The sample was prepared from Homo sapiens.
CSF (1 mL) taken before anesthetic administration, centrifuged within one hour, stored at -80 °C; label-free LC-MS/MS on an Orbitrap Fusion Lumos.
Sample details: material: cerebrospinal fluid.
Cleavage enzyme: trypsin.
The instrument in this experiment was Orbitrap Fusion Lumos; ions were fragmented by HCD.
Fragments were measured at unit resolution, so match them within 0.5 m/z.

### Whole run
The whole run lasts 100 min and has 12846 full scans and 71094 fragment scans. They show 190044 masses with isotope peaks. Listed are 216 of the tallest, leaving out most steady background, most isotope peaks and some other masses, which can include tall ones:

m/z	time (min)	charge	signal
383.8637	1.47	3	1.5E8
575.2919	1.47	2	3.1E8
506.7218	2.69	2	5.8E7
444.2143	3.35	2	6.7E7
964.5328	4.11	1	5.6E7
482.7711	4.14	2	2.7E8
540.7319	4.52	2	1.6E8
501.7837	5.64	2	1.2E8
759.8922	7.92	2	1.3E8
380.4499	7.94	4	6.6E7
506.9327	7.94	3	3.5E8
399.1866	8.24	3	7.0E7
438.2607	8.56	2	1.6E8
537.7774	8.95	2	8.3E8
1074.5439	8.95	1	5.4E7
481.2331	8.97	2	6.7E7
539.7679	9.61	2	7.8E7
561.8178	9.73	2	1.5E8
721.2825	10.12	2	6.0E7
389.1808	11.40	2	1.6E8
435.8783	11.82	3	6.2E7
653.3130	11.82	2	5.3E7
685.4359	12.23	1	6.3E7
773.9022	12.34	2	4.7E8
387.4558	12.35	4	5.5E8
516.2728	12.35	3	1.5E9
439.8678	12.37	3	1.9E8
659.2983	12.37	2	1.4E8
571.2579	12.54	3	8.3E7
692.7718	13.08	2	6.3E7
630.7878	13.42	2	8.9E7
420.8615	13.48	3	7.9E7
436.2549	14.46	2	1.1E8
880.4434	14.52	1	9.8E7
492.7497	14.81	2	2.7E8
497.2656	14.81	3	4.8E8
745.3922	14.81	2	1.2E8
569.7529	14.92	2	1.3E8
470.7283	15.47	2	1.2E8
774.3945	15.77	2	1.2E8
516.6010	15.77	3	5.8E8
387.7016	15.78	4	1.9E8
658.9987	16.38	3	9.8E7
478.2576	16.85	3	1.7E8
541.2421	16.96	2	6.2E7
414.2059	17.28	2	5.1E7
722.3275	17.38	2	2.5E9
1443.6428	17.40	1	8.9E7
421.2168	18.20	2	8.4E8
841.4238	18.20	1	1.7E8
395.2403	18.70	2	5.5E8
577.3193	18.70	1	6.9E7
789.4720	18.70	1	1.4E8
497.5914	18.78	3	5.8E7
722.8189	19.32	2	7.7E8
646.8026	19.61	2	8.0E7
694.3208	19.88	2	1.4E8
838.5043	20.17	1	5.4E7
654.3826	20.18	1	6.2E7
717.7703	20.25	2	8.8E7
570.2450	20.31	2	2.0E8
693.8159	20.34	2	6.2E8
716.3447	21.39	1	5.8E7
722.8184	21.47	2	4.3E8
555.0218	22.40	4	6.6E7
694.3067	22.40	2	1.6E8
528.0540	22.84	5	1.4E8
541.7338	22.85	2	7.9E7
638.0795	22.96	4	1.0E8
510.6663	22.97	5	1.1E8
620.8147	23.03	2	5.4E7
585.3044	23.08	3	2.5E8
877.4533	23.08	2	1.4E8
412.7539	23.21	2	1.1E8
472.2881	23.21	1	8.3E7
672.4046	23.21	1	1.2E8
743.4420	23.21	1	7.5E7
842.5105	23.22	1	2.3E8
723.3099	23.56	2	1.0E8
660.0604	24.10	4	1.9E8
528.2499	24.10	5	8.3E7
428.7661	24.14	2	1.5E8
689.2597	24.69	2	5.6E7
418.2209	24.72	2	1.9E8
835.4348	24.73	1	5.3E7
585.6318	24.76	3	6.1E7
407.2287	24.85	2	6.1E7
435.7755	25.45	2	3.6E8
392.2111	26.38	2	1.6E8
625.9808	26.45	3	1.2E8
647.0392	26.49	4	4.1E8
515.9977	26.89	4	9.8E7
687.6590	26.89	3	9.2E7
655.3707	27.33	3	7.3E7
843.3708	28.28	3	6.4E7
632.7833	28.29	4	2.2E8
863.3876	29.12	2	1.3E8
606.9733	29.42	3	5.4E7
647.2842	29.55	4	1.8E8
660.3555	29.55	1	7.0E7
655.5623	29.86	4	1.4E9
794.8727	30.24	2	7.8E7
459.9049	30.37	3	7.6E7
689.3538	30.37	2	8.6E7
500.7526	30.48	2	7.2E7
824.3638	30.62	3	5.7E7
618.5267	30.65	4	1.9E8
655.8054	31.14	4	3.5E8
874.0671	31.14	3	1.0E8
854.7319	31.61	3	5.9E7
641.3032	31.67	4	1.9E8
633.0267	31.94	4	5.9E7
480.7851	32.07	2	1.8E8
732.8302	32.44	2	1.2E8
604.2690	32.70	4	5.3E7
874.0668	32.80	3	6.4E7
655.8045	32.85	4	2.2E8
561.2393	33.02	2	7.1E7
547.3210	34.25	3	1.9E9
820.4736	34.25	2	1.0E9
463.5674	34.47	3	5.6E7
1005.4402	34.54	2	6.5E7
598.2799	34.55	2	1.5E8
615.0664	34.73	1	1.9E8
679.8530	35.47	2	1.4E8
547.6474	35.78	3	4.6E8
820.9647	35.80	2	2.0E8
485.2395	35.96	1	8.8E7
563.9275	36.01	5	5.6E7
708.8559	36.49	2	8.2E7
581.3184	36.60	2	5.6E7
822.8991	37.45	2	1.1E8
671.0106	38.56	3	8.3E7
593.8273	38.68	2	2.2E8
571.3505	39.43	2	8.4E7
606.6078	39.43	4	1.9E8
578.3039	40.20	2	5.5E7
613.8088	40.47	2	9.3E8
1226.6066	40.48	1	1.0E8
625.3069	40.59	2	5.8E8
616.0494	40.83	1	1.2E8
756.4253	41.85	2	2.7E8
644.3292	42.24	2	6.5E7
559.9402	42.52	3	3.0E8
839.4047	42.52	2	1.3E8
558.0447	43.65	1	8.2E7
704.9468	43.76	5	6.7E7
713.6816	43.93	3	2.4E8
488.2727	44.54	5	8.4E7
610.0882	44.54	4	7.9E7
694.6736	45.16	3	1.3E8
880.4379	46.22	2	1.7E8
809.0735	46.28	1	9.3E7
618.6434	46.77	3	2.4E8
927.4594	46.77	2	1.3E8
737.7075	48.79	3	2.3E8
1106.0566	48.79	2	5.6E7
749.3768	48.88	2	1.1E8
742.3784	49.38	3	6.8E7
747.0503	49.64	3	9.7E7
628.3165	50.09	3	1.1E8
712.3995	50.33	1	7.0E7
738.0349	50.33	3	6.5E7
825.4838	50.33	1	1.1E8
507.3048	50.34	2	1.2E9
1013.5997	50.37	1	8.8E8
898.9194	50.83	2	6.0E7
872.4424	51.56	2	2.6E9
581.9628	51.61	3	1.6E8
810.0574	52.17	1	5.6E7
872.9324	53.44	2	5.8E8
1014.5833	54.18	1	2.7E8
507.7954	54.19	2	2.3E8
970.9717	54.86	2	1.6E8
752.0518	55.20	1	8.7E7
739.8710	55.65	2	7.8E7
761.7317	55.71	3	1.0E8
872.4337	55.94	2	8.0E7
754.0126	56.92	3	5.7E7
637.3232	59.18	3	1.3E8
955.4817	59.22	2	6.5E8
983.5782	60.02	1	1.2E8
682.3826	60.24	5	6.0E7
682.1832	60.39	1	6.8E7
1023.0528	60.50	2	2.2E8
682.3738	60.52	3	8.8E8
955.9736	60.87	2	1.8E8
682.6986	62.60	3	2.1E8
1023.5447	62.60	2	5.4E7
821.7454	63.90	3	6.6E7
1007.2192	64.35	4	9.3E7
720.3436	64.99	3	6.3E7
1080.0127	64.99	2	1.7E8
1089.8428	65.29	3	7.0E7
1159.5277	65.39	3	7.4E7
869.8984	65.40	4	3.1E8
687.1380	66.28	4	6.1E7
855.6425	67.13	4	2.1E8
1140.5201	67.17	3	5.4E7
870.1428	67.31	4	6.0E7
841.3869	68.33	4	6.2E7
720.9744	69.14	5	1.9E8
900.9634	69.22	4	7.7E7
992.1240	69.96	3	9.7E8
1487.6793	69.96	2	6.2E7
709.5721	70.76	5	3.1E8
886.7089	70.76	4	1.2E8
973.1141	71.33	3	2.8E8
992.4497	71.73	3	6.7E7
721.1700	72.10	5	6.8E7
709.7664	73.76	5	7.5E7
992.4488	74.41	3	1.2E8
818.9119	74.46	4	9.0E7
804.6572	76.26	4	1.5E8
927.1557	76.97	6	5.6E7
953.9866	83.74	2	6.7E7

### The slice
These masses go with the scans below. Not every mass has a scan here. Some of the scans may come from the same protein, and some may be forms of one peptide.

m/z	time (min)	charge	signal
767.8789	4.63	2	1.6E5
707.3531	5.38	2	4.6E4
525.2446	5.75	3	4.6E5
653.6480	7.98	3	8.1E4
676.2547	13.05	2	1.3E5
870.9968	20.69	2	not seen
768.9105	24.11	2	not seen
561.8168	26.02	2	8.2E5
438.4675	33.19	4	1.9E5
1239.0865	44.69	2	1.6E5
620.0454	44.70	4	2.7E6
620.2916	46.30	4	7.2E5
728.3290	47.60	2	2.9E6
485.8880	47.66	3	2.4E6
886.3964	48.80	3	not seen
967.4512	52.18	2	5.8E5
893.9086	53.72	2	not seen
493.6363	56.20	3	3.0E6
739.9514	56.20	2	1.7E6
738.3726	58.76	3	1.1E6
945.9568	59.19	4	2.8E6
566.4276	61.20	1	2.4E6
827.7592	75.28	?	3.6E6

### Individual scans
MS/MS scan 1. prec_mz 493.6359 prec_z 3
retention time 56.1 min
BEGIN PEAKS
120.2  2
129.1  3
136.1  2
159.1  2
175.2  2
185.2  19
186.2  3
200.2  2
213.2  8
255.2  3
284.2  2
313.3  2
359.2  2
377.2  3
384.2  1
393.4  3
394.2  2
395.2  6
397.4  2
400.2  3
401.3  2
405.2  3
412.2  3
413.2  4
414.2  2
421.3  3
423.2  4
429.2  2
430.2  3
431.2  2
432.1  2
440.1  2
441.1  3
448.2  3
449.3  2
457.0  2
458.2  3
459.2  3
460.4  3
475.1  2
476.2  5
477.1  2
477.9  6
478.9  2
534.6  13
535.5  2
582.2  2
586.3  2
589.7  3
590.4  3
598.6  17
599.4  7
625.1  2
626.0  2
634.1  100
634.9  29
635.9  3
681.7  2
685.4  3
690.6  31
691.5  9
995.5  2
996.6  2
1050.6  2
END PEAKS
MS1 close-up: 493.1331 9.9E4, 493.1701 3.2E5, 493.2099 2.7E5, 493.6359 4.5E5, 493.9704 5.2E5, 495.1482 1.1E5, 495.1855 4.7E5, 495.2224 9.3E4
Marked peaks:
m/z 400.2: y4
m/z 586.3: y5
m/z 685.4: y6
m/z 421.3: y7²⁺
m/z 477.9: y8²⁺
m/z 534.6: y9²⁺
m/z 598.6: y10²⁺
m/z 634.1: y11²⁺
m/z 690.6: y12²⁺
m/z 213.2: b2
m/z 412.2: b4
m/z 255.2: y2-NH3
m/z 395.2: b4-NH3
m/z 185.2: a2
Proposed peptide: VLAQLLRVWGAPR - 99%

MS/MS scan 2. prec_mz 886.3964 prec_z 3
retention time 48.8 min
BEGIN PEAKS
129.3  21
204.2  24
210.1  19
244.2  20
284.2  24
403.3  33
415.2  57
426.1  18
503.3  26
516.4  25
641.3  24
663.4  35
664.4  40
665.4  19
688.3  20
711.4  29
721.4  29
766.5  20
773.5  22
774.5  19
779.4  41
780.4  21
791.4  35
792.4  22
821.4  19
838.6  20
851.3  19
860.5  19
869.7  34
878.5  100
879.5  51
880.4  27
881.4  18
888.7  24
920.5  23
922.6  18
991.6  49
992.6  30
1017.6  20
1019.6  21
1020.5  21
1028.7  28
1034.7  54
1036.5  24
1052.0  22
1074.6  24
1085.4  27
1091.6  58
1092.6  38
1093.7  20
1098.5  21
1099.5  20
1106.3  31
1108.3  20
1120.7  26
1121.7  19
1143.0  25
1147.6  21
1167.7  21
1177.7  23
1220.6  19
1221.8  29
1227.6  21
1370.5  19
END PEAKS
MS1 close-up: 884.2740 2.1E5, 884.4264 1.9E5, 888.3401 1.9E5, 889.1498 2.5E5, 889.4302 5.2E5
Marked peaks:
m/z 821.4: y7
m/z 878.5: y8
m/z 1120.7: y10
m/z 1074.6: b10
m/z 1221.8: b11
m/z 860.5: y8-H2O
m/z 284.2: a3
m/z 879.5: y8 M+1
m/z 1121.7: y10 M+1
Proposed peptide: TIPEACRGDMM[+15.9949]CVNQNGGYLCIPR - 40%

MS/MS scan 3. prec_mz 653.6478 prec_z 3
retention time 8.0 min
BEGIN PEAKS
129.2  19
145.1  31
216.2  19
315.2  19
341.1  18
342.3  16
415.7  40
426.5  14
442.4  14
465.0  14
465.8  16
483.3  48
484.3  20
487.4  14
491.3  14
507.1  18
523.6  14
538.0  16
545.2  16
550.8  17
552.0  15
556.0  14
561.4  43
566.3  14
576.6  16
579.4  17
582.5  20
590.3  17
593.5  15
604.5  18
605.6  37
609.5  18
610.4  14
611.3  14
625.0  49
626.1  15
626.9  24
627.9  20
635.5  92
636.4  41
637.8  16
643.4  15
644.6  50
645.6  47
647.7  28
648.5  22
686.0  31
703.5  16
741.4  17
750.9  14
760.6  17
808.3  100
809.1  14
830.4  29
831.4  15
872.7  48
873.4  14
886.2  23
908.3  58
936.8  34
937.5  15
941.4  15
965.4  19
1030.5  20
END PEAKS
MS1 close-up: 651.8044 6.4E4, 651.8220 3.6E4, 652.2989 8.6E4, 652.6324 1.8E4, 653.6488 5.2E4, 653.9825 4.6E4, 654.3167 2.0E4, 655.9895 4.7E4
Marked peaks:
m/z 491.3: y5
m/z 830.4: y8
m/z 415.7: y8²⁺
m/z 635.5: y12²⁺
m/z 686.0: y13²⁺
m/z 808.3: y15²⁺
m/z 872.7: y16²⁺
m/z 908.3: y17²⁺
m/z 936.8: y18²⁺
m/z 625.0: y18³⁺
m/z 145.1: b2
m/z 216.2: b3
m/z 1030.5: b10
m/z 129.2: y1-H2O
m/z 831.4: y8 M+1
Proposed peptide: SGAEDQ[+0.9840]TPKDVPNKSGAEK - 95%

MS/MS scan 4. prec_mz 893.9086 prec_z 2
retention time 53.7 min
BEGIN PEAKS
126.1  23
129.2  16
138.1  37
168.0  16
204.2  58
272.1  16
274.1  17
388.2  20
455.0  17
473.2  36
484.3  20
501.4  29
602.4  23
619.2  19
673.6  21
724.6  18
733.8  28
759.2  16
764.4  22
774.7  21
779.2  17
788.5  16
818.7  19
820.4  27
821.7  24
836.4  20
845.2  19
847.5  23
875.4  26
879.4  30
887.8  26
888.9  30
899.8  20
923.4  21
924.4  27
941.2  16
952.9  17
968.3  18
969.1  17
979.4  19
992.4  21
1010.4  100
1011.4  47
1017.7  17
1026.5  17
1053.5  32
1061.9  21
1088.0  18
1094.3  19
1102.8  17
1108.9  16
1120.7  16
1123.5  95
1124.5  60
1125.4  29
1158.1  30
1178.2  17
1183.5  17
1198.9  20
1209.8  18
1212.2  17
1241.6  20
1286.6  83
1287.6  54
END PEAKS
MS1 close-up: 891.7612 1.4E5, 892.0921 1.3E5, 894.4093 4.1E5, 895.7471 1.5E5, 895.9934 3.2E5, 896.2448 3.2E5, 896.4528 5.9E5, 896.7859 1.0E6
Marked peaks:
m/z 272.1: y2
m/z 473.2: y4
m/z 602.4: y5
m/z 820.4: y7
m/z 923.4: y8
m/z 1010.4: y9
m/z 1123.5: y10
m/z 1286.6: y11
m/z 274.1: b3
m/z 388.2: b4
m/z 501.4: b5
m/z 484.3: b5-NH3
m/z 847.5: b8-NH3
m/z 1011.4: y9 M+1
m/z 1124.5: y10 M+1
m/z 1287.6: y11 M+1
Proposed peptide: SGENLYLSCFAESNPR - 99%

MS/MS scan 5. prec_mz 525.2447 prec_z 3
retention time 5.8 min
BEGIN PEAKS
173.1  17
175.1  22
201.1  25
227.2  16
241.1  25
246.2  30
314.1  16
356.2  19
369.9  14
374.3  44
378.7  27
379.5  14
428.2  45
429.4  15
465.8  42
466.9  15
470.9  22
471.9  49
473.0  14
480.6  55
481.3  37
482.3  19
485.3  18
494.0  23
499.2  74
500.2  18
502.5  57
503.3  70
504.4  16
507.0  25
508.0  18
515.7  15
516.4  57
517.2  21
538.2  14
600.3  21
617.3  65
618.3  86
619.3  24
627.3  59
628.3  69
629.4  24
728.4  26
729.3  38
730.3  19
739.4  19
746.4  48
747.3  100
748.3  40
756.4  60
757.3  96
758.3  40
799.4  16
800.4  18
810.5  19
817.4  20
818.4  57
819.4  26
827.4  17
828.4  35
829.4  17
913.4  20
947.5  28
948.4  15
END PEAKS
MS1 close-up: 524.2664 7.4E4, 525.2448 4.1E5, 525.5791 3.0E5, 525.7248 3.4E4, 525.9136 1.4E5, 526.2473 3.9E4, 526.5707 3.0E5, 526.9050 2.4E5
Marked peaks:
m/z 175.1: y1
m/z 246.2: y2
m/z 374.3: y3
m/z 503.3: y4
m/z 618.3: y5
m/z 747.3: y6
m/z 818.4: y7
m/z 947.5: y8
m/z 538.2: y9²⁺
m/z 428.2: b4
m/z 499.2: b5
m/z 627.3: b6
m/z 756.4: b7
m/z 378.7: b7²⁺
m/z 827.4: b8
m/z 356.2: y3-H2O
m/z 485.3: y4-H2O
m/z 600.3: y5-H2O
m/z 800.4: y7-H2O
m/z 429.4: b4 M+1
m/z 500.2: b5 M+1
m/z 504.4: y4 M+1
m/z 619.3: y5 M+1
m/z 748.3: y6 M+1
m/z 819.4: y7 M+1
m/z 948.4: y8 M+1
Proposed peptide: ARAEAQEAEDQ[+0.9840]QAR - 70%; ARAEAQEAEDQQ[+0.9840]AR - 20%
The peaks do not settle the modification site.

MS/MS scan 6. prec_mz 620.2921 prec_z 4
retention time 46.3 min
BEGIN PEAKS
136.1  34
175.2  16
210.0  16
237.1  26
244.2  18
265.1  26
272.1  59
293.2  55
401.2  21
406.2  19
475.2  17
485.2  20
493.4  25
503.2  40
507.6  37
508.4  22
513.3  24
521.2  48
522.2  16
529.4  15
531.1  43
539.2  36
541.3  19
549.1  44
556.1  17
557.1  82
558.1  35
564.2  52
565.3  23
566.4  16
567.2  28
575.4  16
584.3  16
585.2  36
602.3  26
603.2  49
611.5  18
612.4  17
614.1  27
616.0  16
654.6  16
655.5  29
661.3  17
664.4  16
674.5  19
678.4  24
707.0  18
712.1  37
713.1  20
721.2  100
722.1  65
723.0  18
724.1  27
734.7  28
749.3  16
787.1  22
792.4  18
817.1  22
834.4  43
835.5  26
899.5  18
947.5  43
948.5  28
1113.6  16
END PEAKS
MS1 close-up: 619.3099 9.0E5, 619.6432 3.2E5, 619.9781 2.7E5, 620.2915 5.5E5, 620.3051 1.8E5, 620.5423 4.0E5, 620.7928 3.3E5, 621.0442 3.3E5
Marked peaks:
m/z 175.2: y1
m/z 272.1: y2
m/z 401.2: y3
m/z 564.2: y4
m/z 678.4: y5
m/z 792.4: y6
m/z 1113.6: b9
m/z 614.1: b10²⁺
m/z 664.4: b11²⁺
m/z 721.2: b12²⁺
m/z 787.1: b13²⁺
m/z 661.3: y5-NH3
m/z 655.5: b11-H2O²⁺
m/z 557.1: b9²⁺ or b14-H2O³⁺
m/z 136.1: immonium Y
m/z 565.3: y4 M+1
Proposed peptide: DQ[+0.9840]TIRFDHVITNMNNNYEPR - 55%; DQTIRFDHVITN[+0.9840]MNNNYEPR - 10%
The peaks do not settle the modification site.

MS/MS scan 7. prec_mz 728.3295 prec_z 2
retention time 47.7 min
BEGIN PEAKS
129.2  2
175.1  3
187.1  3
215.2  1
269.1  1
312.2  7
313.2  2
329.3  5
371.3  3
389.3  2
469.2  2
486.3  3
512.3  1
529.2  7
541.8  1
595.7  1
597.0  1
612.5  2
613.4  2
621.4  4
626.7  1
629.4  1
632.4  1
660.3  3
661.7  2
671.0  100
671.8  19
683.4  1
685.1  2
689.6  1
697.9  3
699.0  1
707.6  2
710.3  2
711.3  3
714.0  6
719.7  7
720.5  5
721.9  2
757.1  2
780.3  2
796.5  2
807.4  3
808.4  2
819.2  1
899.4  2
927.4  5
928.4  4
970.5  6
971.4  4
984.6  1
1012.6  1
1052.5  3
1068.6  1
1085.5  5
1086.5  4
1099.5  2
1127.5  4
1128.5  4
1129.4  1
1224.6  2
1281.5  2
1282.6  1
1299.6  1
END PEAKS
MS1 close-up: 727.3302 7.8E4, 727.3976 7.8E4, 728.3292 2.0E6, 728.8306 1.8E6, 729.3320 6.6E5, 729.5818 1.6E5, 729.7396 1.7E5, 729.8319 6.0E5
Marked peaks:
m/z 175.1: y1
m/z 329.3: y3
m/z 529.2: y5
m/z 660.3: y6
m/z 807.4: y7
m/z 970.5: y8
m/z 1085.5: y9
m/z 671.0: y11²⁺
m/z 371.3: b3
m/z 486.3: b4
m/z 796.5: b6
m/z 927.4: b7
m/z 1127.5: b9
m/z 1281.5: b11
m/z 312.2: y3-NH3
m/z 187.1: a2
m/z 808.4: y7 M+1
m/z 971.4: y8 M+1
m/z 1086.5: y9 M+1
m/z 1282.6: b11 M+1
Proposed peptide: DVRDYFMPCPGR - 99%

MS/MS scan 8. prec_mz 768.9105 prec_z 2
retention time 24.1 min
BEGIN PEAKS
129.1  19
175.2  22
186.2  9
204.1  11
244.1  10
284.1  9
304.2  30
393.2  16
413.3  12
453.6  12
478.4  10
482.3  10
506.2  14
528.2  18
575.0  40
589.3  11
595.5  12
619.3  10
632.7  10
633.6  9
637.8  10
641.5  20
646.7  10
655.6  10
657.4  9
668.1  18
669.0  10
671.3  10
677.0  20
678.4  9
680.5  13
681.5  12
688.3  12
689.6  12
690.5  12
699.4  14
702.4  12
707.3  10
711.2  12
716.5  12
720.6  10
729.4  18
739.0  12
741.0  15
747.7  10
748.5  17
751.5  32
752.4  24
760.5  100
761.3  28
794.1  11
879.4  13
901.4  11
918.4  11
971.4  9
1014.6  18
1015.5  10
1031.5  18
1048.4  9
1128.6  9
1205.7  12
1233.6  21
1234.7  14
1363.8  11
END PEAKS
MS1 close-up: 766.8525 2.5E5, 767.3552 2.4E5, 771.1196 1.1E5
Marked peaks:
m/z 175.2: y1
m/z 304.2: y2
m/z 589.3: y4
m/z 918.4: y7
m/z 1031.5: y8
m/z 641.5: y10²⁺
m/z 677.0: y11²⁺
m/z 393.2: b4
m/z 506.2: b5
m/z 619.3: b6
m/z 748.5: b7
m/z 1233.6: b11
m/z 901.4: y7-NH3
m/z 478.4: a5
m/z 1234.7: b11 M+1
Proposed peptide: ALAHLLEAERQ[+0.9840]ER - 85%; ALAHLLEAER[+0.9840]QER - 5%
The peaks do not settle the modification site.

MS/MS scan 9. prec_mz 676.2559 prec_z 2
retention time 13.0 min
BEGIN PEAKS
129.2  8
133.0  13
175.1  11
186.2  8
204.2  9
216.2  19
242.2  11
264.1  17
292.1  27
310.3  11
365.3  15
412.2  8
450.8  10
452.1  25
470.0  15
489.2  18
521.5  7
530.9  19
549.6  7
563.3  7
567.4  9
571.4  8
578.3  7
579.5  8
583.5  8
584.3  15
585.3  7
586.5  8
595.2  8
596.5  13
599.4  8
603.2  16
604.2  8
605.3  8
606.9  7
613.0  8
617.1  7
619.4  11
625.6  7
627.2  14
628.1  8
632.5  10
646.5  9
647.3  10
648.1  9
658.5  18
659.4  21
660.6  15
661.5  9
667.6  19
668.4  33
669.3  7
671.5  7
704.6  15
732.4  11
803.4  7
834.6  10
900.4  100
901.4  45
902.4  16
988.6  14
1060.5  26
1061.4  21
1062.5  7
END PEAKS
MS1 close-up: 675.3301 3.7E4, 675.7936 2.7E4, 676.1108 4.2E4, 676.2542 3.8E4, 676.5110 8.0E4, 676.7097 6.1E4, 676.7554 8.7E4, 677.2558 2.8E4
Marked peaks:
m/z 175.1: y1
m/z 489.2: y4
m/z 603.2: y5
m/z 732.4: y6
m/z 803.4: y7
m/z 900.4: y8
m/z 450.8: y8²⁺
m/z 1060.5: y9
m/z 530.9: y9²⁺
m/z 596.5: y10²⁺
m/z 292.1: b2
m/z 452.1: b3
m/z 133.0: a1
m/z 264.1: a2
m/z 604.2: y5 M+1
m/z 901.4: y8 M+1
m/z 1061.4: y9 M+1
Proposed peptide: C[+57.0215]MC[+57.0215]PAENPGC[+57.0215]R - 99%

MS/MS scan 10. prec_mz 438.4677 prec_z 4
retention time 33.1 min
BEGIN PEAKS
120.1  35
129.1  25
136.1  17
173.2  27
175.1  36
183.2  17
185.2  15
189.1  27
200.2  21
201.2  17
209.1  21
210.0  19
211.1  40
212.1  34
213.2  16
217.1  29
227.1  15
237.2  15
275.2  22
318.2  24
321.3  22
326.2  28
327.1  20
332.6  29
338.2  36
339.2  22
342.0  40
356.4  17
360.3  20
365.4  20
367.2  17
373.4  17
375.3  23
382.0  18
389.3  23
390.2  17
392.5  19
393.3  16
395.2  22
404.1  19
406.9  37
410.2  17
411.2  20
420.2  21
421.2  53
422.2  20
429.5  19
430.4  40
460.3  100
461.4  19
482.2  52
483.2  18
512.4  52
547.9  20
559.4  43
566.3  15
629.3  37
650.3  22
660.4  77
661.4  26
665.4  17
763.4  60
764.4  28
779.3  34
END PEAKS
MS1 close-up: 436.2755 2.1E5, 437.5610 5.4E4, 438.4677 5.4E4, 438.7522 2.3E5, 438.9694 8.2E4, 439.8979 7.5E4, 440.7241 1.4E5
Marked peaks:
m/z 175.1: y1
m/z 482.2: y4
m/z 629.3: y5
m/z 665.4: y11²⁺
m/z 275.2: b2
m/z 338.2: b5²⁺
m/z 406.9: b6²⁺
m/z 512.4: b8²⁺
m/z 342.0: b8³⁺
m/z 404.1: b3-H2O
m/z 120.1: immonium F
m/z 483.2: y4 M+1
Proposed peptide: HHFPRHPNVFGFCR - 99%

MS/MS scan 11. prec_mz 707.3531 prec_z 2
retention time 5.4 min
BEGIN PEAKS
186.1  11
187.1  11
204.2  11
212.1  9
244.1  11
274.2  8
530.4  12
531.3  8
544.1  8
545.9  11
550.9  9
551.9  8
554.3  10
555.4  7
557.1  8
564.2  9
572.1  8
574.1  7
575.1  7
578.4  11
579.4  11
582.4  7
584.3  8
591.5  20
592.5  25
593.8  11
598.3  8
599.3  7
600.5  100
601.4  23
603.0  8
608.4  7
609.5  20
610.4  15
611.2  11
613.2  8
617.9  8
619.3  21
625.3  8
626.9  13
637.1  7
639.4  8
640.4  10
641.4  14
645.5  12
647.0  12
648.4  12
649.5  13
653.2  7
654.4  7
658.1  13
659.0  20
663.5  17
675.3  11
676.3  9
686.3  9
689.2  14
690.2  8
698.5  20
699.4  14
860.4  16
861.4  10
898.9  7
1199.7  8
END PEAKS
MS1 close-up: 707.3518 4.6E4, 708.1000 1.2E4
Marked peaks:
m/z 244.1: y2
m/z 530.4: y5
m/z 645.5: y6
m/z 860.4: y9
m/z 1199.7: y12
m/z 600.5: y12²⁺
m/z 554.3: b5
m/z 641.4: b6
m/z 187.1: a2
m/z 861.4: y9 M+1
Proposed peptide: DVPNKSGADGQTPK - 99%

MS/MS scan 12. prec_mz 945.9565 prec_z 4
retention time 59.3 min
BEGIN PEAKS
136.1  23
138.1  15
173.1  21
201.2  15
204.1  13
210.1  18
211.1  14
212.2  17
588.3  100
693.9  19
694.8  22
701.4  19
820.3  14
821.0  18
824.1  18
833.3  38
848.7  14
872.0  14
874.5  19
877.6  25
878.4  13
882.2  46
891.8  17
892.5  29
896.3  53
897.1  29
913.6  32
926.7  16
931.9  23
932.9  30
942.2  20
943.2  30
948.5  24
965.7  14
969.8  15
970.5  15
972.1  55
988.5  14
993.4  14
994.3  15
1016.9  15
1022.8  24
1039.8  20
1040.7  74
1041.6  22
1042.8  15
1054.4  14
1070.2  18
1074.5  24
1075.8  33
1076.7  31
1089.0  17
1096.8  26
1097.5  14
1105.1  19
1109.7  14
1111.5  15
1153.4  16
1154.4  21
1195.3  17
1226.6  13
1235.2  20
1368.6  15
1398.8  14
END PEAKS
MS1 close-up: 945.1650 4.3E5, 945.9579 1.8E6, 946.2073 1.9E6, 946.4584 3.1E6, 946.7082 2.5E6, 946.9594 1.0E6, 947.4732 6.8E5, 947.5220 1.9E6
Marked peaks:
m/z 1075.8: y10
m/z 1398.8: y12
m/z 972.1: y17²⁺
m/z 1040.7: y18²⁺
m/z 1235.2: y21²⁺
m/z 824.1: y21³⁺
m/z 1368.6: y24²⁺
m/z 1022.8: y28³⁺
m/z 1105.1: y30³⁺
m/z 201.2: b2
m/z 948.5: b19²⁺
m/z 1054.4: b21²⁺
m/z 173.1: a2
m/z 874.5: b9 or y23-H2O³⁺
m/z 970.5: y9-H2O or b10-H2O
m/z 988.5: y9 or b10
m/z 136.1: immonium Y
Proposed peptide: SLGPNSC[+57.0215]SANGPGLYLIHGPNLYC[+57.0215]YSDVEKLN[+0.9840]AAK - 35%; SLGPNSC[+57.0215]SANGPGLYLIHGPN[+0.9840]LYC[+57.0215]YSDVEKLNAAK - 20%
The peaks do not settle the modification site.

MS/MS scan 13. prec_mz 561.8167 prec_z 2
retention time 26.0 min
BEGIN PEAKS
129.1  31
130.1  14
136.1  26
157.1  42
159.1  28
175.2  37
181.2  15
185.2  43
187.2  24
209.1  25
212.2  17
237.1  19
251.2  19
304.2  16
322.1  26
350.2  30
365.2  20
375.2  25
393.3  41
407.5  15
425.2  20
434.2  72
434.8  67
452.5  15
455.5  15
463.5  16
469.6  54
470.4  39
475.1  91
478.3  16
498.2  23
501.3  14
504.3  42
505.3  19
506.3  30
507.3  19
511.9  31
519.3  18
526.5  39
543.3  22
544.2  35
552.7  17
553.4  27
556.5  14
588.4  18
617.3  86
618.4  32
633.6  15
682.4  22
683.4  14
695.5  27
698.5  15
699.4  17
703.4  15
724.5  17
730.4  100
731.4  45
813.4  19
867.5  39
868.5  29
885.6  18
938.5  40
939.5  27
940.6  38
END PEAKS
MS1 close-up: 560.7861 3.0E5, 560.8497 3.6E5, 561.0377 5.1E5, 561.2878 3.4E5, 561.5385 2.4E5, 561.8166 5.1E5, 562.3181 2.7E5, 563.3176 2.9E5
Compared with scan 8, the neutral mass is about 414.19 Da lighter. The peaks in common include scan 8's b4, b5, y1 and y2. Shifted by that mass, divided by the ion's charge: scan 8's y7 to 504.3 (y4 here), y8 to 617.3 (y5 here), y10²⁺ to 434.2 (y7²⁺ here).
Marked peaks:
m/z 175.2: y1
m/z 304.2: y2
m/z 504.3: y4
m/z 617.3: y5
m/z 730.4: y6
m/z 867.5: y7
m/z 434.2: y7²⁺
m/z 938.5: y8
m/z 526.5: y9²⁺
m/z 185.2: b2
m/z 393.3: b4
m/z 506.3: b5
m/z 365.2: a4
m/z 478.3: a5
m/z 157.1: a2 or y1-H2O
m/z 375.2: y3 or b4-H2O
m/z 552.7: p-H2O²⁺
m/z 505.3: y4 M+1
m/z 618.4: y5 M+1
m/z 731.4: y6 M+1
m/z 939.5: y8 M+1
Proposed peptide: ALAHLLEAER - 99%

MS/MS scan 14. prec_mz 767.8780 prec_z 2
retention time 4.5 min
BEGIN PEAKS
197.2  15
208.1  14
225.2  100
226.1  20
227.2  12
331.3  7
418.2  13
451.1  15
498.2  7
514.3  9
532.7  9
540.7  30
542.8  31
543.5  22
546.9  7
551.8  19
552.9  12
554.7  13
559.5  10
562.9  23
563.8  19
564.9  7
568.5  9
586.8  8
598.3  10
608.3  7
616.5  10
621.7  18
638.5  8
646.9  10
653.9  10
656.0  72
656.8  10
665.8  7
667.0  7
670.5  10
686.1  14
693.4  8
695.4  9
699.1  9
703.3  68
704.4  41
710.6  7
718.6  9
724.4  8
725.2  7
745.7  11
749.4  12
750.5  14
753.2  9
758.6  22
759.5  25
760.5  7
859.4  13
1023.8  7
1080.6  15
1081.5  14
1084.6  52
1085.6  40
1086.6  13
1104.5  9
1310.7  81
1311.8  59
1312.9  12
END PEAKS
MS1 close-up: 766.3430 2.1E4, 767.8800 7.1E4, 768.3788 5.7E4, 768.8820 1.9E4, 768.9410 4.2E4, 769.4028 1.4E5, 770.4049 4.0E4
Marked peaks:
m/z 331.3: y3
m/z 418.2: y4
m/z 758.6: y7
m/z 859.4: y8
m/z 1084.6: y10
m/z 542.8: y10²⁺
m/z 1310.7: y12
m/z 656.0: y12²⁺
m/z 724.4: y13²⁺
m/z 225.2: b2
m/z 451.1: b4
m/z 559.5: b10²⁺
m/z 646.9: y12-H2O²⁺
m/z 197.2: a2
m/z 749.4: a7
m/z 1085.6: y10 M+1
m/z 1311.8: y12 M+1
Proposed peptide: SHPEPQTPKDSPSK - 99%

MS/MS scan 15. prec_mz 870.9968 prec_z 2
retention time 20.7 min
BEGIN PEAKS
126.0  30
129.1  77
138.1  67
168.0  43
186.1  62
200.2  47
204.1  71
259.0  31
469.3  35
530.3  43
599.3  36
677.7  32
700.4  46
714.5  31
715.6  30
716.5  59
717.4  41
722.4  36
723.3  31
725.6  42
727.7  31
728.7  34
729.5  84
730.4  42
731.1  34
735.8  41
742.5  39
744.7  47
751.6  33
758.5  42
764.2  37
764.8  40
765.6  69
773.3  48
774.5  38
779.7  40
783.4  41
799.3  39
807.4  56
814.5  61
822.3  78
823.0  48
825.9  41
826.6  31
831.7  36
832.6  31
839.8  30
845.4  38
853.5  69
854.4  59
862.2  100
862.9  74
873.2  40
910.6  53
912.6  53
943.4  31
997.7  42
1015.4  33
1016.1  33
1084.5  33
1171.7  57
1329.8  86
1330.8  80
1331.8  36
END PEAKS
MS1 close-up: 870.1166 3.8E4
Marked peaks:
m/z 530.3: y6
m/z 700.4: y8
m/z 910.6: y10
m/z 997.7: y11
m/z 1084.5: y12
m/z 1171.7: y13
m/z 1329.8: y15
m/z 729.5: y16²⁺
m/z 469.3: b5
m/z 129.1: y1-H2O
m/z 200.2: y2-H2O
m/z 814.5: y18²⁺ or b9-NH3
m/z 862.2: p-H2O²⁺
m/z 1330.8: y15 M+1
Proposed peptide: LVAKGTSSSPLAVASGPAK - 99%

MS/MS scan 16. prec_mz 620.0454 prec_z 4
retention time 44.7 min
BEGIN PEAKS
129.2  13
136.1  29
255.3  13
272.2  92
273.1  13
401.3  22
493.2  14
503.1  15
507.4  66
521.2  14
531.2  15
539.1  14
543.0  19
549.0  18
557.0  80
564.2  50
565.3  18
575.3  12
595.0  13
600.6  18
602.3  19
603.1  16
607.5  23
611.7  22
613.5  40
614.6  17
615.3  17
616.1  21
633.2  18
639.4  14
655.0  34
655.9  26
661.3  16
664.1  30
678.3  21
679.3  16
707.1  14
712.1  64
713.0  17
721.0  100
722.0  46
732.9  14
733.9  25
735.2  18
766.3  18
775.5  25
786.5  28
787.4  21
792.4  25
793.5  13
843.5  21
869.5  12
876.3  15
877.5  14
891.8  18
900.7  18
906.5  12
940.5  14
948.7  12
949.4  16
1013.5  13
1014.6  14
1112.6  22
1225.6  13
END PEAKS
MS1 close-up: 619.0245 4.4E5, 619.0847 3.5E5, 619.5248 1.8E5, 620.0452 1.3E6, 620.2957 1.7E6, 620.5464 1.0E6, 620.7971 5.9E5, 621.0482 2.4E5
Marked peaks:
m/z 272.2: y2
m/z 401.3: y3
m/z 564.2: y4
m/z 678.3: y5
m/z 792.4: y6
m/z 906.5: y7
m/z 732.9: y12²⁺
m/z 876.3: b7
m/z 1013.5: b8
m/z 507.4: b8²⁺
m/z 1112.6: b9
m/z 557.0: b9²⁺
m/z 1225.6: b10
m/z 613.5: b10²⁺
m/z 664.1: b11²⁺
m/z 721.0: b12²⁺
m/z 786.5: b13²⁺
m/z 843.5: b14²⁺
m/z 900.7: b15²⁺
m/z 661.3: y5-NH3
m/z 655.0: b11-H2O²⁺
m/z 948.7: b16-H2O²⁺
m/z 712.1: b12-H2O²⁺ or y17³⁺
m/z 136.1: immonium Y
m/z 565.3: y4 M+1
m/z 793.5: y6 M+1
Proposed peptide: DQTIRFDHVITNMNNNYEPR - 99%

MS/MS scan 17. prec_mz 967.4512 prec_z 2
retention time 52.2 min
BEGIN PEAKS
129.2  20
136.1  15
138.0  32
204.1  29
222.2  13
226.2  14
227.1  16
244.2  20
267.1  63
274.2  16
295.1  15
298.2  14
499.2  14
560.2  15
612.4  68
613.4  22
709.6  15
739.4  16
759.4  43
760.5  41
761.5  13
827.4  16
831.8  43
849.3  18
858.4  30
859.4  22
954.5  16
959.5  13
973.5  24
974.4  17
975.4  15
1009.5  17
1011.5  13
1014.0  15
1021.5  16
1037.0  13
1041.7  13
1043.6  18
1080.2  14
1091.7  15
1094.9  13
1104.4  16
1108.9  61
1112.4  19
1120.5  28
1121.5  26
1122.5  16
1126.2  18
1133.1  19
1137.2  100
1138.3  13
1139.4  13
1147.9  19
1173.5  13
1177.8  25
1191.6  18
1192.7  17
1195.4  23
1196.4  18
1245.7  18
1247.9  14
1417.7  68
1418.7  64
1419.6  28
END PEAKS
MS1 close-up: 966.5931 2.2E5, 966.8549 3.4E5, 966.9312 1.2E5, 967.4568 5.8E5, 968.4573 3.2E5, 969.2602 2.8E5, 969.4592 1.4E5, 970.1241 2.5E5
Marked peaks:
m/z 612.4: y5
m/z 759.4: y6
m/z 858.4: y7
m/z 973.5: y8
m/z 1120.5: y9
m/z 1191.6: y10
m/z 1417.7: y12
m/z 709.6: y12²⁺
m/z 244.2: b3
m/z 226.2: b3-H2O
m/z 499.2: b6-H2O
m/z 613.4: y5 M+1
m/z 974.4: y8 M+1
m/z 1192.7: y10 M+1
m/z 1418.7: y12 M+1
Proposed peptide: GSVGSEPQ[+0.9840]AFDVFPENPR - 85%; GSVGSEPQAFDVFPEN[+0.9840]PR - 5%
The peaks do not settle the modification site.

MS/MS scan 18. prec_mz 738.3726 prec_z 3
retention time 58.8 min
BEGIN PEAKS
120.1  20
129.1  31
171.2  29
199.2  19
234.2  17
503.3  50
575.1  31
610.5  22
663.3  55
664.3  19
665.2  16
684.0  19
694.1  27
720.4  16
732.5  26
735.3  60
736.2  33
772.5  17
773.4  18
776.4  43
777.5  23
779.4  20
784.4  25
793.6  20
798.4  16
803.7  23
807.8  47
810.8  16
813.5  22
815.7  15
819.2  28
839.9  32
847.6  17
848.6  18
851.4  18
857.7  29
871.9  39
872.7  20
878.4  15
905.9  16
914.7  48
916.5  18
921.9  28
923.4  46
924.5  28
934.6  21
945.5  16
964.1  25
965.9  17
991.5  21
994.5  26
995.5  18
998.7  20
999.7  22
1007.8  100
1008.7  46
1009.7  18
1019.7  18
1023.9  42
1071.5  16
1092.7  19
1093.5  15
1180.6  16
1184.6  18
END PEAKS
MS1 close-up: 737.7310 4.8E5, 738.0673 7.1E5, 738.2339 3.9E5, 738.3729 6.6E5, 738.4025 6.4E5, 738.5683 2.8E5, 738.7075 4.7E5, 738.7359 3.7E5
Marked peaks:
m/z 503.3: y5
m/z 663.3: y6
m/z 776.4: y7
m/z 923.4: y8
m/z 994.5: y9
m/z 1180.6: y11
m/z 684.0: y13²⁺
m/z 798.4: y15²⁺
m/z 1007.8: y19²⁺
m/z 199.2: b2
m/z 934.6: b9
m/z 575.1: b11²⁺
m/z 610.5: b12²⁺
m/z 916.5: b9-H2O
m/z 171.2: a2
m/z 120.1: immonium F
m/z 664.3: y6 M+1
m/z 777.5: y7 M+1
m/z 924.5: y8 M+1
m/z 995.5: y9 M+1
Proposed peptide: TPHGIILDSVDAAFIC[+57.0215]PGSSR - 99%

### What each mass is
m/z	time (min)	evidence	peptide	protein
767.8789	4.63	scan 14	SHPEPQTPKDSPSK	TGOLN2
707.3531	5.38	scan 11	DVPNKSGADGQTPK	TGOLN2
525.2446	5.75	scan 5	ARAEAQEAEDQ[+0.9840]QAR (site uncertain)	PCSK1N
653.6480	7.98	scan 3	SGAEDQ[+0.9840]TPKDVPNKSGAEK	TGOLN2
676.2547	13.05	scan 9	C[+57.0215]MC[+57.0215]PAENPGC[+57.0215]R	FBLN5
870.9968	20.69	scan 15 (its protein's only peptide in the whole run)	LVAKGTSSSPLAVASGPAK	KIAA1549L (rests on one peptide)
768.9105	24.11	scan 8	ALAHLLEAERQ[+0.9840]ER (site uncertain)	PCSK1N
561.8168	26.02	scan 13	ALAHLLEAER	PCSK1N
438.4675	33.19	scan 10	HHFPRHPNVFGFCR	HRG
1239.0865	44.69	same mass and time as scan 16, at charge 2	DQTIRFDHVITNMNNNYEPR	C1QB
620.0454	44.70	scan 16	DQTIRFDHVITNMNNNYEPR	C1QB
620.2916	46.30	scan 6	DQ[+0.9840]TIRFDHVITNMNNNYEPR (uncertain)	C1QB, if the peptide is right
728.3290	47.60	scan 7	DVRDYFMPCPGR	HPX
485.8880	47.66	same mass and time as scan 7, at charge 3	DVRDYFMPCPGR	HPX
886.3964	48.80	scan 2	TIPEACRGDMM[+15.9949]CVNQNGGYLCIPR (only a guess)	FBLN5, if the peptide is right
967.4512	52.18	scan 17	GSVGSEPQ[+0.9840]AFDVFPENPR (site uncertain)	PRRT3
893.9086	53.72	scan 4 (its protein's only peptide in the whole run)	SGENLYLSCFAESNPR	PSG4 (rests on one peptide)
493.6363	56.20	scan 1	VLAQLLRVWGAPR	PCSK1N
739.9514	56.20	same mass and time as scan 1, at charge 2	VLAQLLRVWGAPR	PCSK1N
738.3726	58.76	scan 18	TPHGIILDSVDAAFIC[+57.0215]PGSSR	HPX
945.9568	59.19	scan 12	SLGPNSC[+57.0215]SANGPGLYLIHGPNLYC[+57.0215]YSDVEKLN[+0.9840]AAK (only a guess)	HPX, if the peptide is right
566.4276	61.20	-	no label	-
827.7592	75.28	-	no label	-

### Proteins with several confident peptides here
- Scans 1, 5, 8 and 13: 4 peptides of ProSAAS (PCSK1N, Q9UHG2). These scans cover residues 78-117 of its 260 residues.
- Scans 3, 11 and 14: 3 peptides of Trans-Golgi network integral membrane protein 2 (TGOLN2, O43493). These scans cover residues 56-69, 177-190 and 196-214 of its 437 residues.
- Scans 7 and 18: 2 peptides of Hemopexin (HPX, P02790). These scans cover residues 223-234 and 351-371 of its 462 residues. Scan 12 may belong here too.